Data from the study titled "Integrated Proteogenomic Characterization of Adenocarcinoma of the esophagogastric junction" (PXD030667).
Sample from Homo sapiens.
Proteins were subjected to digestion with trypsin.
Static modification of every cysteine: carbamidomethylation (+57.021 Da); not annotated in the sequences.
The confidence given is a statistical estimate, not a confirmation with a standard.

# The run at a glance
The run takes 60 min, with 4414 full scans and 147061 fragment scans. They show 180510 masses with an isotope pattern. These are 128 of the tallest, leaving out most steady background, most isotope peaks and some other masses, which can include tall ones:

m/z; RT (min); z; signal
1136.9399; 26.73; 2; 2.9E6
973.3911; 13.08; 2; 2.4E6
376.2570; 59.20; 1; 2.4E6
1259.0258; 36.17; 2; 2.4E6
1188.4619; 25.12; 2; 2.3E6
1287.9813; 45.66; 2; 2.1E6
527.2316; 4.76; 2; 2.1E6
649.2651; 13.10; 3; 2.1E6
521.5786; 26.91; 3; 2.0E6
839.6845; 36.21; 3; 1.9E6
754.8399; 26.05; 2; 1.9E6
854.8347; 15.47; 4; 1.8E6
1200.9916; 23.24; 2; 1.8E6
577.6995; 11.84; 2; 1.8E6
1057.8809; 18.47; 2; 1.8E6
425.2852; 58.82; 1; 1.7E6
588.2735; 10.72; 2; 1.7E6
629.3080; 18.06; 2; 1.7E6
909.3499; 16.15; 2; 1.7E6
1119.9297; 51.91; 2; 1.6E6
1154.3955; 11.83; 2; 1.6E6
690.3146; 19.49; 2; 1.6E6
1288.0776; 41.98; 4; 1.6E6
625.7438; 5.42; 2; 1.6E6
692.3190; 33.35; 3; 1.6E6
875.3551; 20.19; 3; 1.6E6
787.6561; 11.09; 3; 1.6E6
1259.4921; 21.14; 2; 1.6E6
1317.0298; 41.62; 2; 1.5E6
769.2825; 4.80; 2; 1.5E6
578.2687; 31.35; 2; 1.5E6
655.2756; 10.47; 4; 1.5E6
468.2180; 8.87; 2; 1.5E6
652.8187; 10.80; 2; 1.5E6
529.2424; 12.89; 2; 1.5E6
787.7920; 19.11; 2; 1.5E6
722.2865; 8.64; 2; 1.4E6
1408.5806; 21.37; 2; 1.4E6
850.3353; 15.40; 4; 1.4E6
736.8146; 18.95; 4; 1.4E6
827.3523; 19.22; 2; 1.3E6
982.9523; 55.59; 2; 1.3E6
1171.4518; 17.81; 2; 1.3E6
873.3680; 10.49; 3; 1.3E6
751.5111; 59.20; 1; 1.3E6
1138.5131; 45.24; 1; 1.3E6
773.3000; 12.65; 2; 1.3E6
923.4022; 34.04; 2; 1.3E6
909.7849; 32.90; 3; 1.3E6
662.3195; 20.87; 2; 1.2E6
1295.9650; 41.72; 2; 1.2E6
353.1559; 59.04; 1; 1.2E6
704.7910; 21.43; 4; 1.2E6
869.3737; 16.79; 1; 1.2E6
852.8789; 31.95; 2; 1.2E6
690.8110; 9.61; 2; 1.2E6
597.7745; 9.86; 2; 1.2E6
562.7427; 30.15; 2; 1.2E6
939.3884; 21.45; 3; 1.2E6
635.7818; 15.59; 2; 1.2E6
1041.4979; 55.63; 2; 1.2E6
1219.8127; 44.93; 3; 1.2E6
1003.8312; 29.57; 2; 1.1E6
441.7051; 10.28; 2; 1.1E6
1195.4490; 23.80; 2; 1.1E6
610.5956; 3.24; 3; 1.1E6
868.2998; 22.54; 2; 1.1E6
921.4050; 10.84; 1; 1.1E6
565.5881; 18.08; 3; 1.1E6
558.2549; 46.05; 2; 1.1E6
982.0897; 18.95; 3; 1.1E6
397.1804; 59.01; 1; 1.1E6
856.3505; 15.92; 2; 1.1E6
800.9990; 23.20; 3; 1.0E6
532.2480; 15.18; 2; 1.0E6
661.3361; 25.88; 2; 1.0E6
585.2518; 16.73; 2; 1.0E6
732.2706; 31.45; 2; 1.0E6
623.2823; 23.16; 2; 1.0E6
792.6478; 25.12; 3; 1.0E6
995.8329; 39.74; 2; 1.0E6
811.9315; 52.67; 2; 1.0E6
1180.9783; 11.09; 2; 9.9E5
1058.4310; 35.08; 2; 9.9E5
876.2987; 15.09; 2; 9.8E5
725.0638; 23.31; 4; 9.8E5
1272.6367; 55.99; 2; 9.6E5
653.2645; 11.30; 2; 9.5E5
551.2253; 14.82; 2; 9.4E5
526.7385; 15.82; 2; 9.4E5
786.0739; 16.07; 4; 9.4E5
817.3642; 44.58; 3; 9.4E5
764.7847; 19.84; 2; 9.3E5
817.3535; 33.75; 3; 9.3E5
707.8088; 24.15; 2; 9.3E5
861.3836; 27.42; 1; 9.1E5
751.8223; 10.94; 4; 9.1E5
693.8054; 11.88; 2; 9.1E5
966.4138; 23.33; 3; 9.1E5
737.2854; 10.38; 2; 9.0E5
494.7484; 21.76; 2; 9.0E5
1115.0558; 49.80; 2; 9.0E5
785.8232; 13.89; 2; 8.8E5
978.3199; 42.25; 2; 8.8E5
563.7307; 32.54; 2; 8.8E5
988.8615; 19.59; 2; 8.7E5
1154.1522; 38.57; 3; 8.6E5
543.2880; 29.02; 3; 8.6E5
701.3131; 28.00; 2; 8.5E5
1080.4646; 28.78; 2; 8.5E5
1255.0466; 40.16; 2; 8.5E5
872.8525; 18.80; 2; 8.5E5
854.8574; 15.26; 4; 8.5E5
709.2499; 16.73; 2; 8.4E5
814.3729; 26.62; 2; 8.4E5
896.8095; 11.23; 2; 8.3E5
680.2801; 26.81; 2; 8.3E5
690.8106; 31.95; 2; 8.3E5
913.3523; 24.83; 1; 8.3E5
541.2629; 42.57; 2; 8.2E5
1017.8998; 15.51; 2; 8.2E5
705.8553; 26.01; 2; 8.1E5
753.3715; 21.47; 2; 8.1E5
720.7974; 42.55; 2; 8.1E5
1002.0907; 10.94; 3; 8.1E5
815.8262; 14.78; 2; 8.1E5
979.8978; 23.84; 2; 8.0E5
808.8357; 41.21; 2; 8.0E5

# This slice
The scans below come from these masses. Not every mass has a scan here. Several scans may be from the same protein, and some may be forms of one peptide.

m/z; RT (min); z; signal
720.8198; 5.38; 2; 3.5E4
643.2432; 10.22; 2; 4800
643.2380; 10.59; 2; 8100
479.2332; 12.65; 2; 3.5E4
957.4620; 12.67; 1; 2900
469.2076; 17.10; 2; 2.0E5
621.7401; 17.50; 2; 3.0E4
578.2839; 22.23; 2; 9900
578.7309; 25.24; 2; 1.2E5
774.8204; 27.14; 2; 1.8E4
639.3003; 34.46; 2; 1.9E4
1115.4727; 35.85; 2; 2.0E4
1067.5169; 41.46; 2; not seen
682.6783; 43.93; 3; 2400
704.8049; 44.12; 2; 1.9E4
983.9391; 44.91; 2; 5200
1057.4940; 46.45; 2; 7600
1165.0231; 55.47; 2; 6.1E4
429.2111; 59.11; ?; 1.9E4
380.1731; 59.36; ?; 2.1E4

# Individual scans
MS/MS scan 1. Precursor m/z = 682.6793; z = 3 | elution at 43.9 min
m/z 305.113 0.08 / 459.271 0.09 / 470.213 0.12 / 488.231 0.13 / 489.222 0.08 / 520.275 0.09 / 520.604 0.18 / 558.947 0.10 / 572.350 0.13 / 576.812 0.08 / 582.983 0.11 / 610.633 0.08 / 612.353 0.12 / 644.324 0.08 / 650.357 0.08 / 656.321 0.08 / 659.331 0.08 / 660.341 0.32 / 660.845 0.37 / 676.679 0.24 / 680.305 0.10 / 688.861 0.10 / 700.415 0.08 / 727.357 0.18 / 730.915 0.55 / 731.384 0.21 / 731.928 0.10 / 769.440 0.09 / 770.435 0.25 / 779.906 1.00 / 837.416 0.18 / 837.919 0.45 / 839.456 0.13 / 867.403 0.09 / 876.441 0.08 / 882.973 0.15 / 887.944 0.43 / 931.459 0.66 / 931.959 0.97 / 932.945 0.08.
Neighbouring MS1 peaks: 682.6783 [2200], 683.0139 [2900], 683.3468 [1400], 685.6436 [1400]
Marked peaks:
- 459.271: y5
- 572.350: y6
- 700.415: y7
- 867.403: y8
- 660.341: y12²⁺
- 731.384: y14²⁺
- 779.906: y15²⁺
- 837.416: y16²⁺
- 887.944: y17²⁺
- 931.459: y18²⁺
- 488.231: b5
- 656.321: b7
- 727.357: b8
- 769.440: y8-H3PO4
- 730.915: y15-H3PO4²⁺
- 688.861: b14-H3PO4²⁺
- 676.679: parent-H2O³⁺
- 660.845: y12²⁺ 13C
- 931.959: y18²⁺ 13C
Proposed peptide: ALSTDPAAPNLKS[Phospho]QLAAAAR (0.99)
From: Talin-1 (TLN1, Q9Y490)

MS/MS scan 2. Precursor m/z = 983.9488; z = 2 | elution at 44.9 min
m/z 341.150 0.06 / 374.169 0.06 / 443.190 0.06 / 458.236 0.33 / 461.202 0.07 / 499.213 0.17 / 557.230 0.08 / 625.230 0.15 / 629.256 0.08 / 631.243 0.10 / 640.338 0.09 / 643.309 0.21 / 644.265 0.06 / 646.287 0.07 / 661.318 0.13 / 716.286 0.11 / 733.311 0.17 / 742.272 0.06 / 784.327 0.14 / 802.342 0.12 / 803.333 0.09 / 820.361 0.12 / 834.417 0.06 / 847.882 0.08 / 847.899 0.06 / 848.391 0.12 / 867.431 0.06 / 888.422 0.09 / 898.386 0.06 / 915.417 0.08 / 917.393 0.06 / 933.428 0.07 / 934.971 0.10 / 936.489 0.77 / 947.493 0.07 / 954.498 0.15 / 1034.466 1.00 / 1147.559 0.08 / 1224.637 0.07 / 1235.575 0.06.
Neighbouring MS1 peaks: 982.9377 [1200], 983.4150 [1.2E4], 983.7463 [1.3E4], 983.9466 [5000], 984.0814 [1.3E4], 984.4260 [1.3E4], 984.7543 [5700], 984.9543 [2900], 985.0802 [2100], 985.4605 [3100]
Marked peaks:
- 458.236: y4
- 625.230: y5
- 1034.466: y9
- 1147.559: y10
- 661.318: y12²⁺
- 847.899: y15²⁺
- 499.213: b5
- 646.287: b6
- 733.311: b7
- 820.361: b8
- 933.428: b9
- 640.338: y6-H3PO4
- 936.489: y9-H3PO4
- 629.256: b6-NH3
- 716.286: b7-NH3
- 802.342: b8-H2O
- 803.333: b8-NH3
- 915.417: b9-H2O
- 934.971: parent-H3PO4²⁺
- 374.169: int. PEF
- 461.202: int. PEFS
Proposed peptide: ASNPEFSSIPAQIS[Phospho]PEGR (0.99)
From: Talin-1 (TLN1, Q9Y490)

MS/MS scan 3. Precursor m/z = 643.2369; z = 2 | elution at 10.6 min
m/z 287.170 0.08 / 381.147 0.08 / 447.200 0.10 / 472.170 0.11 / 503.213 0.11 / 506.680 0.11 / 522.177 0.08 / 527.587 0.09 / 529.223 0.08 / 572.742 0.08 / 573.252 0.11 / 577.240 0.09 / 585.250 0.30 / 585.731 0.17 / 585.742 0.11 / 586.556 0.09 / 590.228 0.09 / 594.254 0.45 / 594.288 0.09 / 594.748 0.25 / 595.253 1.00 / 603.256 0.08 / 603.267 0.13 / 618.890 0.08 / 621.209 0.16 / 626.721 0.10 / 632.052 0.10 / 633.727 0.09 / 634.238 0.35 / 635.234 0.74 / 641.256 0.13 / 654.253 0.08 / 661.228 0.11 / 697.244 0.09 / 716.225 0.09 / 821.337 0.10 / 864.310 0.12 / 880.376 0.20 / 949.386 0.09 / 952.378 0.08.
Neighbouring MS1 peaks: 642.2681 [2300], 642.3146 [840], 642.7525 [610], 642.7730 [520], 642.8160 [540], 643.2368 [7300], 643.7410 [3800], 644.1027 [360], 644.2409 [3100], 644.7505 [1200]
Marked peaks:
- 880.376: y7
- 590.228: b5
- 864.310: b7
- 949.386: y8-H3PO4
- 594.254: parent-H3PO4²⁺
- 634.238: parent-H2O²⁺
Proposed peptide: HTS[Phospho]ALCNSCR (0.70) or HT[Phospho]SALCNSCR (0.15)
Too few site-determining ions to place the modification firmly.
From: Talin-1 (TLN1, Q9Y490)

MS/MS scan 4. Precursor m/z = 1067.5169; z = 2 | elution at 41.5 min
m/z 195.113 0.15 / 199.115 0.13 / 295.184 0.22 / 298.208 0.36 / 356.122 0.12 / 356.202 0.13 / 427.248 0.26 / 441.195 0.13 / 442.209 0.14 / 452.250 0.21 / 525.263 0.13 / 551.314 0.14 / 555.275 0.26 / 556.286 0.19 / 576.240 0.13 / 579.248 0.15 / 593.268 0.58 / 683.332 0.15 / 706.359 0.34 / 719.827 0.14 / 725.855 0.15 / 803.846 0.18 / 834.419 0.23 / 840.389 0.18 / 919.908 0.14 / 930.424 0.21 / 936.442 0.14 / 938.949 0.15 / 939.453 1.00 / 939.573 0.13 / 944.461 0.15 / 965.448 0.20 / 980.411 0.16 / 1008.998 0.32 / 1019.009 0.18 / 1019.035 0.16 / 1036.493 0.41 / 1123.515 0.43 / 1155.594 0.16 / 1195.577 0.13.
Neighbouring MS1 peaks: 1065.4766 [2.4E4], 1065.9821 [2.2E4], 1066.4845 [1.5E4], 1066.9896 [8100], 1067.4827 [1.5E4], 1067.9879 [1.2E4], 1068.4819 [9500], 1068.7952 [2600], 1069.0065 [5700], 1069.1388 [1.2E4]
Marked peaks:
- 593.268: y5
- 706.359: y6
- 834.419: y7
- 965.448: y8
- 1036.493: y9
- 1123.515: y10
- 938.949: y17²⁺
- 576.240: y5-NH3
- 930.424: y17-NH3²⁺
- 551.314: b6-H2O
- 555.275: int. PTIQD
- 683.332: int. PTIQDQ
Proposed peptide: ASVPTIQDQASAMQLSQCAK (0.90)
From: Talin-1 (TLN1, Q9Y490)

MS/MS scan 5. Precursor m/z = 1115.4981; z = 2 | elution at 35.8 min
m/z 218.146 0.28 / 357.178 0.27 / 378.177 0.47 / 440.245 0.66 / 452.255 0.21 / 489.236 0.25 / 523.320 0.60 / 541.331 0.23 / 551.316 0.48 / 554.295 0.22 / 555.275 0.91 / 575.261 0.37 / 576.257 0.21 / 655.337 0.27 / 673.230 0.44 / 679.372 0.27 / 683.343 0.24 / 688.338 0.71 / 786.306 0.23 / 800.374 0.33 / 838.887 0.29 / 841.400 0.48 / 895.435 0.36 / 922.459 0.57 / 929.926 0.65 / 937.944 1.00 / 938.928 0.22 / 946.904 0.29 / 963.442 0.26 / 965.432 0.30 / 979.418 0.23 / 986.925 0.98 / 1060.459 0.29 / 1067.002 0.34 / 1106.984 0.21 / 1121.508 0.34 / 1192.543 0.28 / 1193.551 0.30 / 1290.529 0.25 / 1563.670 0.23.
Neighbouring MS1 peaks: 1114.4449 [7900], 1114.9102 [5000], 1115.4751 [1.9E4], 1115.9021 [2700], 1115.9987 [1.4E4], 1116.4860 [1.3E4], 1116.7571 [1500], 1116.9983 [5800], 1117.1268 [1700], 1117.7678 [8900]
Marked peaks:
- 218.146: y2
- 378.177: y3
- 673.230: y5
- 786.306: y6
- 1290.529: y11
- 986.925: y17²⁺
- 575.261: y5-H3PO4
- 688.338: y6-H3PO4
- 963.442: y8-H3PO4
- 1121.508: y10-H3PO4
- 1192.543: y11-H3PO4
- 1563.670: y14-H3PO4
- 838.887: y15-H3PO4²⁺
- 937.944: y17-H3PO4²⁺
- 551.316: b6-H2O
- 679.372: b7-H2O
- 922.459: b9-H2O
- 1106.984: parent-NH3²⁺
- 440.245: int. PTIQ
- 555.275: int. PTIQD
- 1193.551: y11-H3PO4 13C
Proposed peptide: ASVPTIQDQASAM[Oxidation]QLS[Phospho]QCAK (0.99)
From: Talin-1 (TLN1, Q9Y490)

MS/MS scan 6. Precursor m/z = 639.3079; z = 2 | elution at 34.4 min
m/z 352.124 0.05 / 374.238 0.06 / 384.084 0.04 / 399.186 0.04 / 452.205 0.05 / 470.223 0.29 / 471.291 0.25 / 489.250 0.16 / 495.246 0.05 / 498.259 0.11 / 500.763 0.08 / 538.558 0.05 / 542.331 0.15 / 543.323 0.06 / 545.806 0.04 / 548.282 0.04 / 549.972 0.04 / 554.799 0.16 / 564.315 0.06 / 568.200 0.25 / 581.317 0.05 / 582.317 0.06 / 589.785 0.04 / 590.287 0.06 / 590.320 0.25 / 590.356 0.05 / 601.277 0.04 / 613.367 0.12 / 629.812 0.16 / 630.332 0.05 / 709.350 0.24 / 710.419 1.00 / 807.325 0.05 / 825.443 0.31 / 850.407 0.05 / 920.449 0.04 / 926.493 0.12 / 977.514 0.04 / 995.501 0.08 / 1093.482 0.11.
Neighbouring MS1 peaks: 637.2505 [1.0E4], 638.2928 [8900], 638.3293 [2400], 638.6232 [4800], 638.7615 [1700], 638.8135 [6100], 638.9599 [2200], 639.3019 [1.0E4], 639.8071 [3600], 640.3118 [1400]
Marked peaks:
- 374.238: y3
- 471.291: y4
- 542.331: y5
- 613.367: y6
- 710.419: y7
- 825.443: y8
- 926.493: y9
- 1093.482: y10
- 352.124: b3
- 568.200: b5
- 807.325: b8
- 995.501: y10-H3PO4
- 498.259: y10-H3PO4²⁺
- 554.799: y11-H3PO4²⁺
- 470.223: b5-H3PO4
- 709.350: b8-H3PO4
- 920.449: b10-H3PO4
- 590.320: parent-H3PO4²⁺
- 564.315: int. PAAPNL
Proposed peptide: ALS[Phospho]TDPAAPNLK (0.99)
From: Talin-1 (TLN1, Q9Y490)

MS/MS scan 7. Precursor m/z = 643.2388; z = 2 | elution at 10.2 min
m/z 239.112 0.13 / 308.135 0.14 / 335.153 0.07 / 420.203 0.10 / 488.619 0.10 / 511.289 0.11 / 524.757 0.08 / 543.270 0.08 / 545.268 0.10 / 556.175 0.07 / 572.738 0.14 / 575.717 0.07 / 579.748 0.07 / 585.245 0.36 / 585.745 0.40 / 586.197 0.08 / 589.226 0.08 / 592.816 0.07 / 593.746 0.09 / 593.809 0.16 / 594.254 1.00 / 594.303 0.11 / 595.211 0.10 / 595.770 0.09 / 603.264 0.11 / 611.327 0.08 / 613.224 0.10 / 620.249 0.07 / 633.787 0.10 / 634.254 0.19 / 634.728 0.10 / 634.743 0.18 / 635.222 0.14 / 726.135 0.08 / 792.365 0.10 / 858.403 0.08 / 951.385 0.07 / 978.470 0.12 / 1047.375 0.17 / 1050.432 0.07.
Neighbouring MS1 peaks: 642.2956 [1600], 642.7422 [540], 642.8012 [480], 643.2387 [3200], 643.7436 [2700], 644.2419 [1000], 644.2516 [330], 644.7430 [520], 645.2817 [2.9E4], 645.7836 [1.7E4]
Marked peaks:
- 335.153: y2
- 1047.375: y8
- 239.112: b2
- 1050.432: y9-H3PO4
- 308.135: b3-H3PO4
- 594.254: parent-H3PO4²⁺
- 634.728: parent-NH3²⁺
Proposed peptide: HTS[Phospho]ALCNSCR (0.55) or HTSALCNS[Phospho]CR (0.35)
Too few site-determining ions to place the modification firmly.
From: Talin-1 (TLN1, Q9Y490)

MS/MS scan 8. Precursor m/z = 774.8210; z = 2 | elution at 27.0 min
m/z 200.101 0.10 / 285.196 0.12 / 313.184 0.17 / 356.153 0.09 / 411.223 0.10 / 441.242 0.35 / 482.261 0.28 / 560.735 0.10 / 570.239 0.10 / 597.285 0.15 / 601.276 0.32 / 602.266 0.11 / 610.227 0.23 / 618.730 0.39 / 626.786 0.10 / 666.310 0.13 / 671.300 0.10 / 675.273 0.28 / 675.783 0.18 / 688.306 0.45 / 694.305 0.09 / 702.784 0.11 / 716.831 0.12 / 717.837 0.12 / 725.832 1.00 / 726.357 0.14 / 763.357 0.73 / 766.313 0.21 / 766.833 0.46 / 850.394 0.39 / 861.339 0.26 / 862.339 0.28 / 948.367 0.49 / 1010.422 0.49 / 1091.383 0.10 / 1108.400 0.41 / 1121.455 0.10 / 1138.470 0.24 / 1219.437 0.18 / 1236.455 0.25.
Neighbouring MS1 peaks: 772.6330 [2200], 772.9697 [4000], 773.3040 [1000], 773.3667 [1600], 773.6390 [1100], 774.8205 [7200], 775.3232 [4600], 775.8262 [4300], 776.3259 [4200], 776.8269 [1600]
Marked peaks:
- 411.223: y3
- 482.261: y4
- 597.285: y5
- 861.339: y7
- 948.367: y8
- 1108.400: y9
- 1236.455: y10
- 618.730: y10²⁺
- 675.273: y11²⁺
- 200.101: b3
- 313.184: b4
- 441.242: b5
- 601.276: b6
- 688.306: b7
- 666.310: y6-H3PO4
- 763.357: y7-H3PO4
- 850.394: y8-H3PO4
- 1010.422: y9-H3PO4
- 1091.383: y9-NH3
- 1138.470: y10-H3PO4
- 1219.437: y10-NH3
- 725.832: parent-H3PO4²⁺
- 766.313: parent-NH3²⁺
- 862.339: y7 13C
Proposed peptide: AGALQCSPS[Phospho]DAYTK (0.99)
From: Talin-1 (TLN1, Q9Y490)

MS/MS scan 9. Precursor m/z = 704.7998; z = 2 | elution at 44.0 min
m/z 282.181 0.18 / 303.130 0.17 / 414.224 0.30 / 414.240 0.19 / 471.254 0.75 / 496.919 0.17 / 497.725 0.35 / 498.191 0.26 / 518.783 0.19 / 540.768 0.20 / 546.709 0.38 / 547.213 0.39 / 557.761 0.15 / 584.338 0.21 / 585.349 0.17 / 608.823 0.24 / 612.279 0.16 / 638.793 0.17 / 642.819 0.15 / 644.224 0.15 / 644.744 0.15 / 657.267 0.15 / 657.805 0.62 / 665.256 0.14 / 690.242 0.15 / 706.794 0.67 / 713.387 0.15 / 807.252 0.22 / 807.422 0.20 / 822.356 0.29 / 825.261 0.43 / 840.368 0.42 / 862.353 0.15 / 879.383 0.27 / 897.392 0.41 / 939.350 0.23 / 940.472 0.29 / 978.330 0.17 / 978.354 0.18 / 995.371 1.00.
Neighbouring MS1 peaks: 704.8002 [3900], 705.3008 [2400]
Marked peaks:
- 414.240: y4
- 471.254: y5
- 584.338: y6
- 713.387: y7
- 303.130: b3
- 825.261: b7
- 995.371: b9
- 807.252: b7-H2O
- 840.368: b8-H3PO4
- 897.392: b9-H3PO4
- 978.354: b9-NH3
- 282.181: int. PLA
Proposed peptide: SNTS[Phospho]PEELGPLAN (0.85)
From: Talin-1 (TLN1, Q9Y490)

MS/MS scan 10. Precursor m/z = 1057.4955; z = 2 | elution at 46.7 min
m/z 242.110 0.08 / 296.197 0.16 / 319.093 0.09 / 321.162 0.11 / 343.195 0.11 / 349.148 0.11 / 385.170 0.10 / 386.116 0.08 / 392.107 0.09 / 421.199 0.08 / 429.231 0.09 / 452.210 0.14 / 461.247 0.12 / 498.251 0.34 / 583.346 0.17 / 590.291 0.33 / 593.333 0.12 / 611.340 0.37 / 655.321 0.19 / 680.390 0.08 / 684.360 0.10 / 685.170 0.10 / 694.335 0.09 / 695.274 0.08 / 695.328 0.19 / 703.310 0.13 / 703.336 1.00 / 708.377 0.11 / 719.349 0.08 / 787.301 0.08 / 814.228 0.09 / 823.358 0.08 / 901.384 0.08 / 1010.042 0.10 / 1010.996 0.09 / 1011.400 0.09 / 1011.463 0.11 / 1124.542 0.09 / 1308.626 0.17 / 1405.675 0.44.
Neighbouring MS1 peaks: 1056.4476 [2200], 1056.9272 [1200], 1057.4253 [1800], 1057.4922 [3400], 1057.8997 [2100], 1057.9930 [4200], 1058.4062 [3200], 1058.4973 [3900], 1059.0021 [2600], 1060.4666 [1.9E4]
Marked peaks:
- 461.247: y4
- 590.291: y5
- 1124.542: y10
- 1308.626: y12
- 1405.675: y13
- 703.336: y13²⁺
- 429.231: b4
- 694.335: y13-H2O²⁺
- 296.197: b3-H2O
- 498.251: b5-H3PO4
- 611.340: b6-H3PO4
Proposed peptide: LLSDS[Phospho]LPPSTGTFQEAQSR (0.70) or LLS[Phospho]DSLPPSTGTFQEAQSR (0.20)
Too few site-determining ions to place the modification firmly.
From: Talin-1 (TLN1, Q9Y490)

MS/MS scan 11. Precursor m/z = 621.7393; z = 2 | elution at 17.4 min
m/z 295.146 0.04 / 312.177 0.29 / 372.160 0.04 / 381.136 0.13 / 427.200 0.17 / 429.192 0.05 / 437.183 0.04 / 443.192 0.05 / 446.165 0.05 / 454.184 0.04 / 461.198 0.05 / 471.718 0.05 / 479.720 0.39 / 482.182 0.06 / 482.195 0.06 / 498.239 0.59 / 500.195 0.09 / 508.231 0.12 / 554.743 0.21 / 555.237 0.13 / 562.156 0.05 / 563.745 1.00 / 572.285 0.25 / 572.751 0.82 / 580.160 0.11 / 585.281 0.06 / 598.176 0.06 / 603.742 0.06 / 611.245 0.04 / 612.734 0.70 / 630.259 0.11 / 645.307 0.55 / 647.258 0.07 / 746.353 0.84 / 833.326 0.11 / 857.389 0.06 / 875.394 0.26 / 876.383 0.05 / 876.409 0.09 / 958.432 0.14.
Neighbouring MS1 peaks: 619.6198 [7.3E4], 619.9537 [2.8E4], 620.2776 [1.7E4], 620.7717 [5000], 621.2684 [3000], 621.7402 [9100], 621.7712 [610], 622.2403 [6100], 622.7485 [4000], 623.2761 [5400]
Marked peaks:
- 312.177: y2
- 427.200: y3
- 498.239: y4
- 645.307: y5
- 746.353: y6
- 875.394: y7
- 598.176: b5
- 295.146: y2-NH3
- 857.389: y7-H2O
- 429.192: y7-H2O²⁺
- 958.432: y8-H3PO4
- 479.720: y8-H3PO4²⁺
- 508.231: y9-H3PO4²⁺
- 500.195: b5-H3PO4
- 580.160: b5-H2O
- 647.258: b6-H3PO4
- 833.326: b8-H3PO4
- 572.751: parent-H3PO4²⁺
- 612.734: parent-H2O²⁺
Proposed peptide: EGT[Phospho]ETFADHR (0.99)
From: Talin-1 (TLN1, Q9Y490)

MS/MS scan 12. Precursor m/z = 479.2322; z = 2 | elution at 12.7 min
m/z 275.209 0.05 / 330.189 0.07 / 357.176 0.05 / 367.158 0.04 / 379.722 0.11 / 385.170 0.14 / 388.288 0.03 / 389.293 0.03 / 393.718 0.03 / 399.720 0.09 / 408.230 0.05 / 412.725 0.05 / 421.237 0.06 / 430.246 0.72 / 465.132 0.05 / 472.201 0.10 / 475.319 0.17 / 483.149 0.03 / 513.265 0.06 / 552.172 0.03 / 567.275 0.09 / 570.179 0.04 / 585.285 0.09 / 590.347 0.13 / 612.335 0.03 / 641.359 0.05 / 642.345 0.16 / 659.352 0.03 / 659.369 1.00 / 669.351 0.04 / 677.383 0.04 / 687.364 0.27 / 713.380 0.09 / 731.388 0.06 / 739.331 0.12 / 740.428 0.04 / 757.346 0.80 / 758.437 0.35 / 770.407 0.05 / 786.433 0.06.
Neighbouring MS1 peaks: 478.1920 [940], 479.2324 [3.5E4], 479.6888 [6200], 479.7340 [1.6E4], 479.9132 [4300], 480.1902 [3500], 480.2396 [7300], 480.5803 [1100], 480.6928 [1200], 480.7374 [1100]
Marked peaks:
- 275.209: y2
- 388.288: y3
- 475.319: y4
- 590.347: y5
- 757.346: y6
- 483.149: b4
- 570.179: b5
- 659.369: y6-H3PO4
- 739.331: y6-H2O
- 330.189: y6-H3PO4²⁺
- 758.437: y7-H3PO4
- 379.722: y7-H3PO4²⁺
- 385.170: b4-H3PO4
- 465.132: b4-H2O
- 472.201: b5-H3PO4
- 552.172: b5-H2O
- 585.285: b6-H3PO4
- 713.380: b7-H3PO4
- 430.246: parent-H3PO4²⁺
Proposed peptide: TVS[Phospho]DSIKK (0.99)
From: Talin-1 (TLN1, Q9Y490)

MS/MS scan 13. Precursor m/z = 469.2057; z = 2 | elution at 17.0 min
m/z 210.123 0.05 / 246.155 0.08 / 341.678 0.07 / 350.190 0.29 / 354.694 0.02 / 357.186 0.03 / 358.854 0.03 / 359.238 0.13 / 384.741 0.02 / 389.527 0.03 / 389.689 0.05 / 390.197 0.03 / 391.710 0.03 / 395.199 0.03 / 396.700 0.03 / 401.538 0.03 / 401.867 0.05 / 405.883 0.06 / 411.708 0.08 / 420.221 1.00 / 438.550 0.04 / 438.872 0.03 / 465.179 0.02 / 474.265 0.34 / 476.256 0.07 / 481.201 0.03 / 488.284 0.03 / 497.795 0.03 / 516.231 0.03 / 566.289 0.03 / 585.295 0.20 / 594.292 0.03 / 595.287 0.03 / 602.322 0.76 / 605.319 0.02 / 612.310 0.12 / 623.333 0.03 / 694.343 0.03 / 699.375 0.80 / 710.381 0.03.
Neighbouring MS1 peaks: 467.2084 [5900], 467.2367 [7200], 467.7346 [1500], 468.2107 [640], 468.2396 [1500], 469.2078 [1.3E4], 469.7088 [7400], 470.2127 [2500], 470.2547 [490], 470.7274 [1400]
Marked peaks:
- 246.155: y2
- 359.238: y3
- 474.265: y4
- 602.322: y5
- 699.375: y6
- 350.190: y6²⁺
- 585.295: y5-NH3
- 341.678: y6-NH3²⁺
- 391.710: y7-H3PO4²⁺
- 481.201: b5-H3PO4
- 420.221: parent-H3PO4²⁺
Proposed peptide: GT[Phospho]PQDLAR (0.99)
From: Talin-1 (TLN1, Q9Y490)

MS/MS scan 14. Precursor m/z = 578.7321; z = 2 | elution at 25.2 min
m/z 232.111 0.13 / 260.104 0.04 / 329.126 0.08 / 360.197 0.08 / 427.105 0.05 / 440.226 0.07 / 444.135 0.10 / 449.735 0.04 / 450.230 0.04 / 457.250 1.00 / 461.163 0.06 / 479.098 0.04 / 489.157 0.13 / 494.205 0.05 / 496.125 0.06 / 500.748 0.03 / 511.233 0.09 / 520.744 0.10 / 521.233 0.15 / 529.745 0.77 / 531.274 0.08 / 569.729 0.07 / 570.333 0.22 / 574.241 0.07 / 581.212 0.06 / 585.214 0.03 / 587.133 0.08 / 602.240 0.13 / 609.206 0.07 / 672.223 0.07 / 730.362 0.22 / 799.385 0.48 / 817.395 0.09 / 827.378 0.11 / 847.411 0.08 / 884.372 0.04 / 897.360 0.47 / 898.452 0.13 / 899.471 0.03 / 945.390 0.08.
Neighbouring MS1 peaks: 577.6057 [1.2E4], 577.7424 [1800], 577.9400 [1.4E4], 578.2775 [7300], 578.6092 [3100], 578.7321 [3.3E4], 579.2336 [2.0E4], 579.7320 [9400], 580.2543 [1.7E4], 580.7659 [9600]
Marked peaks:
- 360.197: y3
- 457.250: y4
- 570.333: y5
- 730.362: y6
- 897.360: y7
- 260.104: b2
- 427.105: b3
- 587.133: b4
- 440.226: y4-NH3
- 799.385: y7-H3PO4
- 898.452: y8-H3PO4
- 329.126: b3-H3PO4
- 489.157: b4-H3PO4
- 602.240: b5-H3PO4
- 884.372: b8-H3PO4
- 232.111: a2
- 529.745: parent-H3PO4²⁺
- 569.729: parent-H2O²⁺
Proposed peptide: CVS[Phospho]CLPGQR (0.99)
From: Talin-1 (TLN1, Q9Y490)

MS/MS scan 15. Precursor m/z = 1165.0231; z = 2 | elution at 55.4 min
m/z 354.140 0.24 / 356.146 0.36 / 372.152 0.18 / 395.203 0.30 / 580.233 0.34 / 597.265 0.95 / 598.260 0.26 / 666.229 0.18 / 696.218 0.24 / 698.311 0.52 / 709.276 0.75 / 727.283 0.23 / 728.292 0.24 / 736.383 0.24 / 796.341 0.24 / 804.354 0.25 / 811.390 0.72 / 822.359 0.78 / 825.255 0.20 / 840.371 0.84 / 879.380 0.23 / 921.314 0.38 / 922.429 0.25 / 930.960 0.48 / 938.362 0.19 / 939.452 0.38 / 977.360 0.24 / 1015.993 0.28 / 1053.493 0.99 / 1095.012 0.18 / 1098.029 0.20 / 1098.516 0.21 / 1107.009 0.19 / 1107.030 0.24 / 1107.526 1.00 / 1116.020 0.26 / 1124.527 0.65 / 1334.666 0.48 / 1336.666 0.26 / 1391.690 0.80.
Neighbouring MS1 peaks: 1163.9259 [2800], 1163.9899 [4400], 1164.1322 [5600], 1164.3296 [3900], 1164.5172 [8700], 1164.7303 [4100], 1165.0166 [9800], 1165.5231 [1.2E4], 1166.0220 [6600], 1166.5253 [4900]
Against scan 9, this peptide measures about 920.45 Da heavier. The peaks in common include that scan's b7. Moved by the same mass: scan 9's y4 to 1334.666 (y12 here), y5 to 1391.690 (y13 here).
Marked peaks:
- 395.203: y3
- 597.265: y5
- 698.311: y6
- 811.390: y7
- 939.452: y8
- 1053.493: y9
- 1124.527: y10
- 1334.666: y12
- 1391.690: y13
- 696.218: b6
- 825.255: b7
- 938.362: b8
- 580.233: y5-NH3
- 922.429: y8-NH3
- 372.152: b4-H3PO4
- 727.283: b7-H3PO4
- 840.371: b8-H3PO4
- 921.314: b8-NH3
- 977.360: b9-H2O
- 1107.526: b11-H3PO4
- 1116.020: parent-H3PO4²⁺
- 356.146: int. PEE
Proposed peptide: SNTS[Phospho]PEELGPLANQLTSDYGR (0.75) or SNT[Phospho]SPEELGPLANQLTSDYGR (0.10) or S[Phospho]NTSPEELGPLANQLTSDYGR (0.10)
Too few site-determining ions to place the modification firmly.
From: Talin-1 (TLN1, Q9Y490)

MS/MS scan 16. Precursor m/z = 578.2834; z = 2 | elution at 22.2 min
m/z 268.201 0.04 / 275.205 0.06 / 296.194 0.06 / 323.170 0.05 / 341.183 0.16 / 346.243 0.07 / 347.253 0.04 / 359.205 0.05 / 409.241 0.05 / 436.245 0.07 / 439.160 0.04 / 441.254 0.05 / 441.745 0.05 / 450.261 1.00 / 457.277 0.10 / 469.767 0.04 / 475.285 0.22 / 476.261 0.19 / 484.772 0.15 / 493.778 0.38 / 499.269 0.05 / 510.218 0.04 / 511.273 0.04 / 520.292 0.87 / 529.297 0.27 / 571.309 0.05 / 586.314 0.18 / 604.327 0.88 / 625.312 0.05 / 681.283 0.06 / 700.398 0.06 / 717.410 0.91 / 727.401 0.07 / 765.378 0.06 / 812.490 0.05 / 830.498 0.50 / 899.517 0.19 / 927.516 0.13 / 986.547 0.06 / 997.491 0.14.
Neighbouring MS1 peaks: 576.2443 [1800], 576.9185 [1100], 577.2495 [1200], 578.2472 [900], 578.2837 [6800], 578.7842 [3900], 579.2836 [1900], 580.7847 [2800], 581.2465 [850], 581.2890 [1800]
Marked peaks:
- 275.205: y2
- 346.243: y3
- 475.285: y4
- 604.327: y5
- 717.410: y6
- 359.205: y6²⁺
- 830.498: y7
- 997.491: y8
- 439.160: b4
- 681.283: b6
- 457.277: y4-H2O
- 586.314: y5-H2O
- 812.490: y7-H2O
- 899.517: y8-H3PO4
- 450.261: y8-H3PO4²⁺
- 986.547: y9-H3PO4
- 493.778: y9-H3PO4²⁺
- 341.183: b4-H3PO4
- 529.297: parent-H3PO4²⁺
Proposed peptide: ASS[Phospho]LIEEAKK (0.99)
From: Talin-1 (TLN1, Q9Y490)

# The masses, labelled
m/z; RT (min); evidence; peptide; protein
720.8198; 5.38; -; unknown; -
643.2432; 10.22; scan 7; HTS[Phospho]ALCNSCR (site uncertain); TLN1
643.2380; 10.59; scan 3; HTS[Phospho]ALCNSCR (site uncertain); TLN1
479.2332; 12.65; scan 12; TVS[Phospho]DSIKK; TLN1
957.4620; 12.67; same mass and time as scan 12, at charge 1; TVS[Phospho]DSIKK; TLN1
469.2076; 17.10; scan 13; GT[Phospho]PQDLAR; TLN1
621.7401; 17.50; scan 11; EGT[Phospho]ETFADHR; TLN1
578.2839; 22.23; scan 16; ASS[Phospho]LIEEAKK; TLN1
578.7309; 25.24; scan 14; CVS[Phospho]CLPGQR; TLN1
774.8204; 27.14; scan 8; AGALQCSPS[Phospho]DAYTK; TLN1
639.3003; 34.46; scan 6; ALS[Phospho]TDPAAPNLK; TLN1
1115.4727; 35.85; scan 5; ASVPTIQDQASAM[Oxidation]QLS[Phospho]QCAK; TLN1
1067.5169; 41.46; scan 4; ASVPTIQDQASAMQLSQCAK; TLN1
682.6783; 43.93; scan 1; ALSTDPAAPNLKS[Phospho]QLAAAAR; TLN1
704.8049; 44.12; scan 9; SNTS[Phospho]PEELGPLAN; TLN1
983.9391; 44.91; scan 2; ASNPEFSSIPAQIS[Phospho]PEGR; TLN1
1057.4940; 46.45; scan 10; LLSDS[Phospho]LPPSTGTFQEAQSR (site uncertain); TLN1
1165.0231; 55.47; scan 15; SNTS[Phospho]PEELGPLANQLTSDYGR (site uncertain); TLN1
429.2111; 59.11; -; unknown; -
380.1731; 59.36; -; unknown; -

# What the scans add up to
- Scans 1, 2, 3, 4, 5, 6, 7, 8, 9, 10, 11, 12, 13, 14, 15 and 16: 14 peptides of Talin-1 (TLN1, Q9Y490). These scans cover residues 1006-1025, 1162-1171, 1199-1207, 1223-1241, 1262-1269, 1321-1340, 1501-1510, 1576-1593, 1639-1646, 1875-1895, 1934-1947 and 2007-2016 of its 2541 residues.